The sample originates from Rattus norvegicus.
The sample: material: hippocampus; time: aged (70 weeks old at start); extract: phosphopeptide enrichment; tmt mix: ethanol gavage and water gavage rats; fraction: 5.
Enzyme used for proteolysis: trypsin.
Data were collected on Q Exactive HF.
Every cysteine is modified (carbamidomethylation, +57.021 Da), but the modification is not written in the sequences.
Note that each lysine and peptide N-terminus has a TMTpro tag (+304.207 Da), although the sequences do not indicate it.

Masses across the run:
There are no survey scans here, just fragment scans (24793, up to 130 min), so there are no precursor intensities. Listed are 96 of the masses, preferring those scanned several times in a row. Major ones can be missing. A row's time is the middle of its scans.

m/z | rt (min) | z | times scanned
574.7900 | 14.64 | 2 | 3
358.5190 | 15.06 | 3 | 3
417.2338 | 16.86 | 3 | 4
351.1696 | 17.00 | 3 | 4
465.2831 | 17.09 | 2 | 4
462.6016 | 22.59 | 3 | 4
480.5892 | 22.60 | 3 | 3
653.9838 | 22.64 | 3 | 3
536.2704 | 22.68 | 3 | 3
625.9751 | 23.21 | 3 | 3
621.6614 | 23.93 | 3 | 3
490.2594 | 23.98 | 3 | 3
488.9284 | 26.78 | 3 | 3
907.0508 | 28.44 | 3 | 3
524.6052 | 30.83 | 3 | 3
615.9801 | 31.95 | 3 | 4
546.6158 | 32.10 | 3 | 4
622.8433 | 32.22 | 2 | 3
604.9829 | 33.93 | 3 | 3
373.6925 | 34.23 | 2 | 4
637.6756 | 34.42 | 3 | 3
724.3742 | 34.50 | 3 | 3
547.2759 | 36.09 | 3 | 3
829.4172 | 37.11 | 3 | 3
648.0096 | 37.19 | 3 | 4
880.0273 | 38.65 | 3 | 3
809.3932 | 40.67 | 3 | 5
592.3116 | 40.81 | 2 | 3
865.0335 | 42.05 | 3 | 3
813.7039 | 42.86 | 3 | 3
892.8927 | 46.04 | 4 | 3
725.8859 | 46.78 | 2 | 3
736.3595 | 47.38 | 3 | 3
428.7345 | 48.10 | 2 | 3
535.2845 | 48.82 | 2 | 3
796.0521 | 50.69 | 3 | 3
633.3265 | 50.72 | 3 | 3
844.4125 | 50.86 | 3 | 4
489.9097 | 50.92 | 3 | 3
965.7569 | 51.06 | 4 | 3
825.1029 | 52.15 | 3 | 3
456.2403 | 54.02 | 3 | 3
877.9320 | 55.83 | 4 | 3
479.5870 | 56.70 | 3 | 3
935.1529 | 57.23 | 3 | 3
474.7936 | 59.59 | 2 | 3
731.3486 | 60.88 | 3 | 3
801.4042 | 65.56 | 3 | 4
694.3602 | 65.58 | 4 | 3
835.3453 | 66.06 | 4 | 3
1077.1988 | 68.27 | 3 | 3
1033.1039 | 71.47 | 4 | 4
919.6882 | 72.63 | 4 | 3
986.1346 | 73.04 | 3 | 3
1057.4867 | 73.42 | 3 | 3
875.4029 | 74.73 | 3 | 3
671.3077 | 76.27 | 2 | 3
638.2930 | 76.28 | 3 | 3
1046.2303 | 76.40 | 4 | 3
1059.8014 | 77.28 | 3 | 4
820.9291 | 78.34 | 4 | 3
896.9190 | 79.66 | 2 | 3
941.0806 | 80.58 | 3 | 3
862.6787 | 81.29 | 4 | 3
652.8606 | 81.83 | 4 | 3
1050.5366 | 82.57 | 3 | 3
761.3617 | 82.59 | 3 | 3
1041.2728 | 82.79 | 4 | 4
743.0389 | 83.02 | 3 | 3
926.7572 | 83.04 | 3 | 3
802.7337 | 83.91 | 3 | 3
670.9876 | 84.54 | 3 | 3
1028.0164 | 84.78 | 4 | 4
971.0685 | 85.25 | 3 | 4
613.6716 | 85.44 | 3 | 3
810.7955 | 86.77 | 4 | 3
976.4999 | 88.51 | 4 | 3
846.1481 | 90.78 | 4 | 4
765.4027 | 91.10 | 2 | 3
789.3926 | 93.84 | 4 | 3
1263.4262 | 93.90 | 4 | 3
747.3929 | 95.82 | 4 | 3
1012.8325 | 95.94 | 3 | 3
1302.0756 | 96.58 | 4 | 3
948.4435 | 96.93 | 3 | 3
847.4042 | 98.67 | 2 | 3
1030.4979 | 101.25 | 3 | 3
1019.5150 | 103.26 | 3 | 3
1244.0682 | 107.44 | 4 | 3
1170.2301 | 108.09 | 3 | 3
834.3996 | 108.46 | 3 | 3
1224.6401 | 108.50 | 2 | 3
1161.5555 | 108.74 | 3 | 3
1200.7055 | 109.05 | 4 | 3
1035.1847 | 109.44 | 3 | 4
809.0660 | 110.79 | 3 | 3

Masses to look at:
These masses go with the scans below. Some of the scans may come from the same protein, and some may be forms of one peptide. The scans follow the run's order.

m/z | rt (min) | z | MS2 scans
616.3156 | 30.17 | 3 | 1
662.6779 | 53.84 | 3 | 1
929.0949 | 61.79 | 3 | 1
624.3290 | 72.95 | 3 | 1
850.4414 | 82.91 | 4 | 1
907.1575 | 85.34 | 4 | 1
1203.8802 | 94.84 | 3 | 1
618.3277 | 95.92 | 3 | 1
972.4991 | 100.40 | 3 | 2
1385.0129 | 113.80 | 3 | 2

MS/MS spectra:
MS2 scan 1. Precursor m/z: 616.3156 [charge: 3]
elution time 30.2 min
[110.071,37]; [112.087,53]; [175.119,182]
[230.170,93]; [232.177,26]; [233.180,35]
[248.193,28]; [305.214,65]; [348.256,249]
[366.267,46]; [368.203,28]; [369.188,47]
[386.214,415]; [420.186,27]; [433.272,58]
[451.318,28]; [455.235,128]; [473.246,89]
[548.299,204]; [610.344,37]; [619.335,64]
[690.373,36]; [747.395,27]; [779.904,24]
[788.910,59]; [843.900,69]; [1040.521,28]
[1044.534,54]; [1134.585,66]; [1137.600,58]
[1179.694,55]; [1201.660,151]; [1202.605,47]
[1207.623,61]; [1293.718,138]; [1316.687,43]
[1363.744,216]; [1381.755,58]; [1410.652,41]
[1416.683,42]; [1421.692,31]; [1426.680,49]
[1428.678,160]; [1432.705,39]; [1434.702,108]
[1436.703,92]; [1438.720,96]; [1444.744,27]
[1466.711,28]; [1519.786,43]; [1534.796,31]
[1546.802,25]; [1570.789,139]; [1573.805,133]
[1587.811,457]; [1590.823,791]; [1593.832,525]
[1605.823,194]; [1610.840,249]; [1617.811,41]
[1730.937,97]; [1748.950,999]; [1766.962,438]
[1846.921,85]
Ranked matches:
#1 QDAAGKDS[Phospho]PNR [confident]
Explained peaks: 112.087: R-NH3 immonium, 175.119: y1, 305.214: tag ion, 368.203: y3-H2O, 369.188: y3-NH3, 386.214: y3, 433.272: b1, 455.235: y4-H3PO4, 548.299: b2, 619.335: b3, 690.373: b4, 747.395: b5, 1179.694: b6, 1201.660: y9-H3PO4, 1316.687: y10-H3PO4, 1363.744: b8-H3PO4, 1846.921: p

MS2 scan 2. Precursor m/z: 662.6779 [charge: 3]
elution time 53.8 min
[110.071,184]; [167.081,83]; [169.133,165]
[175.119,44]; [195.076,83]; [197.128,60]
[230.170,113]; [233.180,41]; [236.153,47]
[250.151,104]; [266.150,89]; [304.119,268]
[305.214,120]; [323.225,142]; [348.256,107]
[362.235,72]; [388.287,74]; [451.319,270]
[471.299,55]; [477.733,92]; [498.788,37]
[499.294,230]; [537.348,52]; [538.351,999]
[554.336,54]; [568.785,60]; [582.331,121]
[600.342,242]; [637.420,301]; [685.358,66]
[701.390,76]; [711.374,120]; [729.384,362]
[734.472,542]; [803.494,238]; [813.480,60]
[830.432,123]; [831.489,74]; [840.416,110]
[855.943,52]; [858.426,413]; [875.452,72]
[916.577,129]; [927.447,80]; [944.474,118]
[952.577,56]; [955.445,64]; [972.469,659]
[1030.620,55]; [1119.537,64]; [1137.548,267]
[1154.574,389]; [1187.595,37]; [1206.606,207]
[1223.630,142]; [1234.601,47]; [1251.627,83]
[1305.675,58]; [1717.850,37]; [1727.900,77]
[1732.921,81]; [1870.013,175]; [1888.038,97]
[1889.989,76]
Ranked matches:
#1 GHTEENLS[Phospho]PVSK [confident]
Explained peaks: 110.071: H immonium, 169.133: internal PV-CO, 197.128: internal PV, 250.151: b2++, 305.214: tag ion, 362.235: b1, 451.319: y1, 471.299: a2, 477.733: b6-H2O++, 499.294: b2, 538.351: y2, 582.331: b3-H2O, 600.342: b3, 637.420: y3, 701.390: a4, 711.374: b4-H2O, 729.384: b4, 734.472: y4, 803.494: y5-H3PO4, 830.432: a5, 840.416: b5-H2O, 858.426: b5, 916.577: y6-H3PO4, 944.474: a6, 955.445: b6-NH3, 972.469: b6, 1030.620: y7-H3PO4, 1154.574: b8-H3PO4, 1251.627: b9-H3PO4

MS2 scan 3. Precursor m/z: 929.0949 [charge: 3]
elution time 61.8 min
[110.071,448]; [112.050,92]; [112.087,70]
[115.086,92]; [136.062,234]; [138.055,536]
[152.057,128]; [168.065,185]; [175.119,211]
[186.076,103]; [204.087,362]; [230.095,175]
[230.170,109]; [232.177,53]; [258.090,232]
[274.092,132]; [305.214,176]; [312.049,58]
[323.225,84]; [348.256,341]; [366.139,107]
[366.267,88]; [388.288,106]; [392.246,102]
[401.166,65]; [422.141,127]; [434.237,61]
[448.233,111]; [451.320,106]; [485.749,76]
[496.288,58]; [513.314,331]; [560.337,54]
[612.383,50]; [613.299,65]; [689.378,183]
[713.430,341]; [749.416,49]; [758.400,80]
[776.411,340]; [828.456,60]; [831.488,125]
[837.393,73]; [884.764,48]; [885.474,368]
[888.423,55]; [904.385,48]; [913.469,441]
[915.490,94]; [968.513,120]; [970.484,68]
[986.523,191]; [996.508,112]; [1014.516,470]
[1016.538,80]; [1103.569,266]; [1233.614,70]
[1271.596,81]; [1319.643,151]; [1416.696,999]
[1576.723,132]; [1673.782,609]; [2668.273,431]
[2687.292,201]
Ranked matches:
#1 SVS[Phospho]ESHTPCPSESTSDTVPLQR [leaning]
#2 SVSES[Phospho]HTPCPSESTSDTVPLQR [doubtful]
Explained peaks (first sequence): 110.071: H immonium, 112.087: R-NH3 immonium, 175.119: y1, 230.095: internal PC-CO, 258.090: internal PC, 305.214: tag ion, 392.246: b1, 401.166: internal PSES, 496.288: y4-NH3, 513.314: y4, 560.337: b3-H3PO4, 612.383: y5, 689.378: b4-H3PO4, 713.430: y6, 776.411: b5-H3PO4, 828.456: y7, 837.393: y15++, 913.469: b6-H3PO4, 915.490: y8, 1014.516: b7-H3PO4, 1016.538: y9, 1103.569: y10, 1271.596: b9-H3PO4, 1319.643: y12, 1416.696: y13, 1576.723: y14, 1673.782: y15

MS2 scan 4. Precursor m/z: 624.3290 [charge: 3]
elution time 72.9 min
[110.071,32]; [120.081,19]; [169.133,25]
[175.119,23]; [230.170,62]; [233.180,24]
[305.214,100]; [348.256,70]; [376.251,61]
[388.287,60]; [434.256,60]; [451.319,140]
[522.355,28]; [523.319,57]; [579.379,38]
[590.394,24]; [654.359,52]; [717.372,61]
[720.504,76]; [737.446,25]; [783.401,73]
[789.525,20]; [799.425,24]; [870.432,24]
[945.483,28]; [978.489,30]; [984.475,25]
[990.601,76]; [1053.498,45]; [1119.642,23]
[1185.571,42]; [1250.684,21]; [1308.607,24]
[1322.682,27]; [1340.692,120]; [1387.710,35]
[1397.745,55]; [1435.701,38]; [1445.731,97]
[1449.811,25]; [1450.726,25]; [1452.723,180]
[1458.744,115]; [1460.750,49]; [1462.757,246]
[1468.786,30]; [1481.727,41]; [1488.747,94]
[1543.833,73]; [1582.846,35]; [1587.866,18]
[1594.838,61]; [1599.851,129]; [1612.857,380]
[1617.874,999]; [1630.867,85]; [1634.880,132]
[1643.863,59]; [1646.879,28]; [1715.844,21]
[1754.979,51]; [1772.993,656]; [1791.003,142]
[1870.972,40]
Ranked matches:
#1 AFMESNS[Phospho]LRK [confident]
Explained peaks: 120.081: F immonium, 305.214: tag ion, 348.256: a1, 376.251: b1, 451.319: y1, 523.319: b2, 590.394: y2-NH3, 654.359: b3, 720.504: y3, 783.401: b4, 789.525: y4-H3PO4, 870.432: b5, 984.475: b6, 990.601: y6-H3PO4, 1053.498: b7-H3PO4, 1119.642: y7-H3PO4, 1250.684: y8-H3PO4, 1322.682: b9-H3PO4, 1397.745: y9-H3PO4, 1870.972: p

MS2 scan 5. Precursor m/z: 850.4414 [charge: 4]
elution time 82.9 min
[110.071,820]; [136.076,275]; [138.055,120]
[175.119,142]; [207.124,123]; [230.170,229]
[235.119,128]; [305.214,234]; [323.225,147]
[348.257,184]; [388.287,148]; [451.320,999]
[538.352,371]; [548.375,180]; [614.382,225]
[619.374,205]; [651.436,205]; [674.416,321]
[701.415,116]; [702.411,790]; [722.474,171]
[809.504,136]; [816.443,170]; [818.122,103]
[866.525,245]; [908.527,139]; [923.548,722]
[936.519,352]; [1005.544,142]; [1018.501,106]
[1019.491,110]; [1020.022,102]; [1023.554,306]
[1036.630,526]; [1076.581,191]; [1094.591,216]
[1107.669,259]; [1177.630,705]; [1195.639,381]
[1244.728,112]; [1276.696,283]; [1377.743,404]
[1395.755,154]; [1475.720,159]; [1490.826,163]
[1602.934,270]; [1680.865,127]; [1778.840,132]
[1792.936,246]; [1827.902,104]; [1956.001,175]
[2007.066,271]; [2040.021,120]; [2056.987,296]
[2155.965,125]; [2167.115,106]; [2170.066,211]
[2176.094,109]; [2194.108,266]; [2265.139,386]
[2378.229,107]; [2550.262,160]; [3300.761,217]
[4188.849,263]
Ranked matches:
#1 SQS[Phospho]LPHSATVTLSGTSDTHALGGSALSK [tentative]
#2 S[Phospho]QSLPHSATVTLSGTSDTHALGGSALSK [tentative]
Explained peaks (first sequence): 110.071: H immonium, 207.124: internal PH-CO, 235.119: internal PH, 305.214: tag ion, 451.320: y1, 538.352: y2, 651.436: y3, 702.411: b4-H3PO4, 722.474: y4, 809.504: y5, 866.525: y6, 923.548: y7, 936.519: b6-H3PO4, 1023.554: b7-H3PO4, 1036.630: y8, 1094.591: b8-H3PO4, 1107.669: y9, 1195.639: b9-H3PO4, 1244.728: y10, 1395.755: b11-H3PO4, 1475.720: b11-H2O, 1792.936: y16, 1956.001: b17-H3PO4, 2007.066: y18, 2194.108: b19-H3PO4, 2265.139: b20-H3PO4, 2378.229: b21-H3PO4

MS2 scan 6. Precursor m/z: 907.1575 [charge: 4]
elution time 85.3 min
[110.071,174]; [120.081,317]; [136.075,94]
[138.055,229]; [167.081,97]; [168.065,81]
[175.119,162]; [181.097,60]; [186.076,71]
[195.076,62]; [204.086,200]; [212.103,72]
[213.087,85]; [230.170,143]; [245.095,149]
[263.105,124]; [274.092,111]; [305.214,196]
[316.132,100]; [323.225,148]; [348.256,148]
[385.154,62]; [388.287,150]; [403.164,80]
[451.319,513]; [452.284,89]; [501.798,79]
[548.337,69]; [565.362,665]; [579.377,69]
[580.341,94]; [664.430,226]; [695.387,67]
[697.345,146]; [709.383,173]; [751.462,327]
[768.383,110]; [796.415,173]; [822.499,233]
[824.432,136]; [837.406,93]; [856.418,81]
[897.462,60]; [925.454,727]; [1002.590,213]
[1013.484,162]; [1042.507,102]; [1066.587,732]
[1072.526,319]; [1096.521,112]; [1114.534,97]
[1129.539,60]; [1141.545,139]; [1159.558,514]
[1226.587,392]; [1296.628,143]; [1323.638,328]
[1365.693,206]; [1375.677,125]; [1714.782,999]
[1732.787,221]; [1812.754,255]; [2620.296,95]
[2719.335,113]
Ranked matches:
#1 FQESEFSS[Phospho]SQGEDENSAQTSPM[Oxidation]ASVNK [tentative]
#2 FQESEFSSS[Phospho]QGEDENSAQTSPM[Oxidation]ASVNK [doubtful]
#3 FQESEFSSSQGEDENS[Phospho]AQTSPM[Oxidation]ASVNK [doubtful]
#4 FQESEFSSSQGEDENSAQTS[Phospho]PM[Oxidation]ASVNK [doubtful]
Explained peaks (first sequence): 120.081: F immonium, 245.095: internal PM[Oxidation], 305.214: tag ion, 316.132: internal PM[Oxidation]A, 403.164: internal SPM[Oxidation]A, 451.319: y1, 452.284: b1, 548.337: y2-NH3, 565.362: y2, 580.341: b2, 664.430: y3, 709.383: b3, 751.462: y4, 796.415: b4, 822.499: y5, 897.462: a5, 925.454: b5, 1002.590: y7-CH4SO, 1066.587: y7, 1072.526: b6, 1141.545: b7-H2O, 1159.558: b7, 1365.693: y10-NH3

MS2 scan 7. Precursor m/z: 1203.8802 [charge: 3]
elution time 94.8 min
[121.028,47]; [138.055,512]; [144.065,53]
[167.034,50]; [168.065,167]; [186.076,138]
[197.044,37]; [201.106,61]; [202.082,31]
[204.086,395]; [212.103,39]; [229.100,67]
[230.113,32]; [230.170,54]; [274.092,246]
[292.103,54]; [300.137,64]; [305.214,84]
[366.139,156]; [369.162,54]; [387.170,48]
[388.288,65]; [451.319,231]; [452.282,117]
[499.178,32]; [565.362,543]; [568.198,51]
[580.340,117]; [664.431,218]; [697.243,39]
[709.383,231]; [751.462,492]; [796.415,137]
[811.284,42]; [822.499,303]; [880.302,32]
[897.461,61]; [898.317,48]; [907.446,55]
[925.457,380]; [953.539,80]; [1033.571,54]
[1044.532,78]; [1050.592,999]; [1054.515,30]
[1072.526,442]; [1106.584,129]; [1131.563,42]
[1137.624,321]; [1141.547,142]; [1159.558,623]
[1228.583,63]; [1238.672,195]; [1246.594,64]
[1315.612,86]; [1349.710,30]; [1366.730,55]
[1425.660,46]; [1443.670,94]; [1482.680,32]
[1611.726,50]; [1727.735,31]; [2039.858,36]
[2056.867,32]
Ranked matches:
#1 FQESEFSSS[Phospho]QGEDENSAQTSPMASVNK [leaning]
#2 FQESEFSSSQGEDENS[Phospho]AQTSPMASVNK [doubtful]
Explained peaks (first sequence): 201.106: internal PM-CO, 202.082: internal NS, 212.103: internal QT-H2O, 229.100: internal PM, 230.113: internal QT, 300.137: internal PMA, 305.214: tag ion, 387.170: internal SPMA, 451.319: y1, 452.282: b1, 565.362: y2, 580.340: b2, 664.431: y3, 709.383: b3, 751.462: y4, 796.415: b4, 822.499: y5, 897.461: a5, 907.446: b5-H2O, 925.457: b5, 953.539: y6, 1033.571: y7-NH3, 1044.532: a6, 1050.592: y7, 1054.515: b6-H2O, 1072.526: b6, 1131.563: a7, 1137.624: y8, 1141.547: b7-H2O, 1159.558: b7, 1228.583: b8-H2O, 1238.672: y9, 1246.594: b8, 1315.612: b9-H3PO4, 1349.710: y10-NH3, 1366.730: y10, 1443.670: b10-H3PO4

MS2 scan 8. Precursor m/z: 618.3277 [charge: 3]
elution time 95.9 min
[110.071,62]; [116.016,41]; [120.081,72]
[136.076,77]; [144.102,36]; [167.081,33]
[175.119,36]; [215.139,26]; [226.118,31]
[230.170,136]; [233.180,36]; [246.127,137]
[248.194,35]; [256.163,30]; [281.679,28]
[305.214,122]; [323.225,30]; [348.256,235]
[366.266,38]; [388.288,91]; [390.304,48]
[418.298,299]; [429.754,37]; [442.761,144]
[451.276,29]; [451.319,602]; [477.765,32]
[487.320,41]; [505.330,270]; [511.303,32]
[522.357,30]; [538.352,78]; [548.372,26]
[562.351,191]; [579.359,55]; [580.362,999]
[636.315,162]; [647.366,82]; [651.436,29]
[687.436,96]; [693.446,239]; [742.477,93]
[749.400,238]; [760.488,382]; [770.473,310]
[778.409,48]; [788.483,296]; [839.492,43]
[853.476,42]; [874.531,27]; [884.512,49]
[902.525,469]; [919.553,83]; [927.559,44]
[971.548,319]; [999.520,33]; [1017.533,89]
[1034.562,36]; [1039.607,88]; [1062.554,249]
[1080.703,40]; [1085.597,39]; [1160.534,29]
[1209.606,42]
Ranked matches:
#1 LSLS[Phospho]TNCIEK [fairly confident]
#2 LSLST[Phospho]NCIEK [doubtful]
Explained peaks (first sequence): 281.679: y2-H2O++, 305.214: tag ion, 390.304: a1, 418.298: b1, 451.319: y1, 487.320: b2-H2O, 505.330: b2, 562.351: y2-H2O, 580.362: y2, 687.436: b4-H3PO4, 693.446: y3, 788.483: b5-H3PO4, 853.476: y4, 902.525: b6-H3PO4, 1062.554: b7-H3PO4, 1160.534: b7

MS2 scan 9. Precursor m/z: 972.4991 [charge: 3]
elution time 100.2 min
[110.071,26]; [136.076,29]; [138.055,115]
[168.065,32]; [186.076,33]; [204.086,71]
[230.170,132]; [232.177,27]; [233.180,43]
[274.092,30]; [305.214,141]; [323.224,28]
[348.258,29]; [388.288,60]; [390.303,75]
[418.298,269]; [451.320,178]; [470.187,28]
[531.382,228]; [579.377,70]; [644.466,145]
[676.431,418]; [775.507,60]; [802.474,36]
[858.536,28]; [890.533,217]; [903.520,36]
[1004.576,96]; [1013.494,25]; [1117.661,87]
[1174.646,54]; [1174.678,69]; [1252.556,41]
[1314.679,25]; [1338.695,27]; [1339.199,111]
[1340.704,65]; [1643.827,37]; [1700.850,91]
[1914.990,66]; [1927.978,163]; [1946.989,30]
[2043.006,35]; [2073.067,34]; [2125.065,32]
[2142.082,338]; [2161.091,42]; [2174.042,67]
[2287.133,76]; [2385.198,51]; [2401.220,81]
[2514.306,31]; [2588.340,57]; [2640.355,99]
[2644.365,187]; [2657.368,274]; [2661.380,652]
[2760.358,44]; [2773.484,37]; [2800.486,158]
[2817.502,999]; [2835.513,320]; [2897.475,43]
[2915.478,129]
Ranked matches:
#1 LIIMDNLGPEQDRDTGS[Phospho]PQK [confident]
Explained peaks: 305.214: tag ion, 390.303: a1, 418.298: b1, 451.320: y1, 470.187: internal PEQD, 531.382: b2, 579.377: y2, 644.466: b3, 676.431: y3, 775.507: b4, 802.474: y5-H3PO4, 890.533: b5, 903.520: y6-H3PO4, 1004.576: b6, 1117.661: b7, 1174.646: y8-H3PO4, 1174.678: b8, 1643.827: y12-H3PO4, 1700.850: y13-H3PO4, 1914.990: b14, 1927.978: y15-H3PO4, 2043.006: y16-H3PO4, 2073.067: b16, 2142.082: b17-H3PO4, 2174.042: y17-H3PO4, 2287.133: y18-H3PO4, 2915.478: p

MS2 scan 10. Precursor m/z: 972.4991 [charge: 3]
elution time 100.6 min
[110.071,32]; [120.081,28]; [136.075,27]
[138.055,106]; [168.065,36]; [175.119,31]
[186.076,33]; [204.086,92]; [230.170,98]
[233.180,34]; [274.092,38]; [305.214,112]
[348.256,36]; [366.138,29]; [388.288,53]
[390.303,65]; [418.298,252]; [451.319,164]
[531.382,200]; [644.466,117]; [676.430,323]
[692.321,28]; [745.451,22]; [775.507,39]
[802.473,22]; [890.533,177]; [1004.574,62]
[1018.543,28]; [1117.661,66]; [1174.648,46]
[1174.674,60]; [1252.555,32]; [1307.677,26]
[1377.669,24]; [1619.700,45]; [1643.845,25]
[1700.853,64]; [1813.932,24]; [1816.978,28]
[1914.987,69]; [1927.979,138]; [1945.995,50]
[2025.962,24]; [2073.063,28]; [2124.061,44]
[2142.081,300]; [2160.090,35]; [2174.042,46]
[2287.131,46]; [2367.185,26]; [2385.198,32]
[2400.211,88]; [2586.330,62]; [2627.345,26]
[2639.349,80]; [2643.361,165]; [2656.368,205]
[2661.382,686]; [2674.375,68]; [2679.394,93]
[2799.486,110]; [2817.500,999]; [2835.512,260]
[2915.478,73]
The same precursor as scan 9 and at about the same time. Recurring here: that scan's b5, b6, b7, b8, b14, b16, y1 and y3.
Ranked matches:
#1 LIIMDNLGPEQDRDTGS[Phospho]PQK [confident]
Explained peaks: 305.214: tag ion, 390.303: a1, 418.298: b1, 451.319: y1, 531.382: b2, 644.466: b3, 676.430: y3, 745.451: y4-H3PO4, 775.507: b4, 802.473: y5-H3PO4, 890.533: b5, 1004.574: b6, 1018.543: y7-H3PO4, 1117.661: b7, 1174.648: y8-H3PO4, 1174.674: b8, 1700.853: y13-H3PO4, 1813.932: y14-H3PO4, 1914.987: b14, 1927.979: y15-H3PO4, 2025.962: y15, 2073.063: b16, 2142.081: b17-H3PO4, 2174.042: y17-H3PO4, 2287.131: y18-H3PO4, 2367.185: b19-H3PO4, 2400.211: y19-H3PO4, 2915.478: p

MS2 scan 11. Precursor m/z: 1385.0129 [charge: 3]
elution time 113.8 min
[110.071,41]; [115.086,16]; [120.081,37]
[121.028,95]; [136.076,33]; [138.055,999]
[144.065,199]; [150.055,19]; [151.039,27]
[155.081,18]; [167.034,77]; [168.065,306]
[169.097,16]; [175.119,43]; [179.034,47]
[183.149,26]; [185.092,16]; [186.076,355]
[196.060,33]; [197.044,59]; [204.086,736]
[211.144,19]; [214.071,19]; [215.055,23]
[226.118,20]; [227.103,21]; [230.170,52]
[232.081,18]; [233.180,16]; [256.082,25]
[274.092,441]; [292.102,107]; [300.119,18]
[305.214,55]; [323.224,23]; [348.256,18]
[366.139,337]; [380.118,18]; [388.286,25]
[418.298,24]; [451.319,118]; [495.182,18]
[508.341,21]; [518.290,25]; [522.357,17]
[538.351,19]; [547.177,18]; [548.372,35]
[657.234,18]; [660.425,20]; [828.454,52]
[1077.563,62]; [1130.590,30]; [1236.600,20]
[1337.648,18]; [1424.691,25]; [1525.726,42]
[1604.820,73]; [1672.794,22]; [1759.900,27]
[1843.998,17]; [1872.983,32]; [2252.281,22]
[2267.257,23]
Ranked matches:
#1 REPSYAS[Phospho]PTSLEPGLPSDVLFTSTCTFPSSTLPAR [tentative]
#2 REPSYASPTSLEPGLPS[Phospho]DVLFTSTCTFPSSTLPAR [doubtful]
#3 REPSYASPTS[Phospho]LEPGLPSDVLFTSTCTFPSSTLPAR [doubtful]
Explained peaks (first sequence): 120.081: F immonium, 136.076: Y immonium, 175.119: y1, 305.214: tag ion, 828.454: y8, 1077.563: b7-H3PO4, 1236.600: y11, 1337.648: y12, 1424.691: y13, 1525.726: y14, 1604.820: b12-H3PO4, 1672.794: y15

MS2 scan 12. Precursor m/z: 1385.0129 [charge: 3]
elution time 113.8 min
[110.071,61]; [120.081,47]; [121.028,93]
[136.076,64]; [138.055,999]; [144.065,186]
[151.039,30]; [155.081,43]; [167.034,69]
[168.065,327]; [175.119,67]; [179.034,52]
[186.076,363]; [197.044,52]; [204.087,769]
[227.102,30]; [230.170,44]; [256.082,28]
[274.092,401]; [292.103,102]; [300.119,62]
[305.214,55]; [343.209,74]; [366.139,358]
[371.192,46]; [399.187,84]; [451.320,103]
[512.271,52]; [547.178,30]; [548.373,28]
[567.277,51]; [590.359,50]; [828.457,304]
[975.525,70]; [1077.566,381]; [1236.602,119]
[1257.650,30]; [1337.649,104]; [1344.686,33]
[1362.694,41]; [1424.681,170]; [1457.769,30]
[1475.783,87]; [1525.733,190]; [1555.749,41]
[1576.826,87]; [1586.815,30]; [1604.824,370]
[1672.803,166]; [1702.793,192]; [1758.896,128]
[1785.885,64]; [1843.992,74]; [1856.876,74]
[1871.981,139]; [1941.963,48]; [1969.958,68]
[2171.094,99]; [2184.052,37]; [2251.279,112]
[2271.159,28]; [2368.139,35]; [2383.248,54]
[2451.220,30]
Ranked matches:
#1 REPSYAS[Phospho]PTSLEPGLPSDVLFTSTCTFPSSTLPAR [fairly confident]
#2 REPS[Phospho]YASPTSLEPGLPSDVLFTSTCTFPSSTLPAR [doubtful]
Explained peaks (first sequence): 120.081: F immonium, 136.076: Y immonium, 175.119: y1, 300.119: internal PSD, 305.214: tag ion, 343.209: y3, 399.187: internal PSDV, 512.271: internal PSDVL, 567.277: internal PGLPSD, 590.359: b2, 828.457: y8, 975.525: y9, 1077.566: b7-H3PO4, 1236.602: y11, 1337.649: y12, 1362.694: b10-H3PO4, 1424.681: y13, 1475.783: b11-H3PO4, 1525.733: y14, 1555.749: b11-H2O, 1604.824: b12-H3PO4, 1672.803: y15, 1702.793: b12, 1758.896: b14-H3PO4, 1785.885: y16, 1856.876: b14, 1871.981: b15-H3PO4, 1941.963: a15, 1969.958: b15, 2171.094: b18-H3PO4, 2184.052: y20, 2368.139: b19, 2383.248: b20-H3PO4, 2451.220: y23

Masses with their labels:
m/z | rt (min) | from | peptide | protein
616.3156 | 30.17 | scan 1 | QDAAGKDS[Phospho]PNR | Sipa1l3
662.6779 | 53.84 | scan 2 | GHTEENLS[Phospho]PVSK | Fam169a
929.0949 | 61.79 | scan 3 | SVS[Phospho]ESHTPCPSESTSDTVPLQR (site uncertain) | Tbc1d22a
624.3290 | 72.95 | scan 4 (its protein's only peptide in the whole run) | AFMESNS[Phospho]LRK | Mks1 (rests on one peptide)
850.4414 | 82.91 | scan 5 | SQS[Phospho]LPHSATVTLSGTSDTHALGGSALSK (site uncertain) | Tbc1d22a
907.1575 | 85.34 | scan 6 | FQESEFSS[Phospho]SQGEDENSAQTSPM[Oxidation]ASVNK (site uncertain) | Fam169a
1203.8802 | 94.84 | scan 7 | FQESEFSSS[Phospho]QGEDENSAQTSPMASVNK (site uncertain) | Fam169a
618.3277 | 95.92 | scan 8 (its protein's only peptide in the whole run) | LSLS[Phospho]TNCIEK (site uncertain) | Dnal1 (rests on one peptide)
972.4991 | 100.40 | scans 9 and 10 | LIIMDNLGPEQDRDTGS[Phospho]PQK | Sipa1l3
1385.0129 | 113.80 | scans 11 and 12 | REPSYAS[Phospho]PTSLEPGLPSDVLFTSTCTFPSSTLPAR (site uncertain) | Sipa1l3

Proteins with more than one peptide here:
- Scans 1, 9, 10 and 12: 3 peptides of Signal-induced proliferation-associated 1 like 3 (Sipa1l3, A0ABK0L724). These scans cover residues 1195-1205, 1465-1484 and 1500-1534 of its 1729 residues. Scan 11 may belong here too.
- Scans 2, 6 and 7: 2 peptides of Family with sequence similarity 169, member A (Fam169a, A0A8I6G2A6). These scans cover residues 343-369 and 506-517 of its 666 residues.
- Scans 3 and 5: 2 peptides of TBC1 domain family, member 22a (Tbc1d22a, A0A8I5ZPV1). These scans cover residues 140-189 of its 522 residues.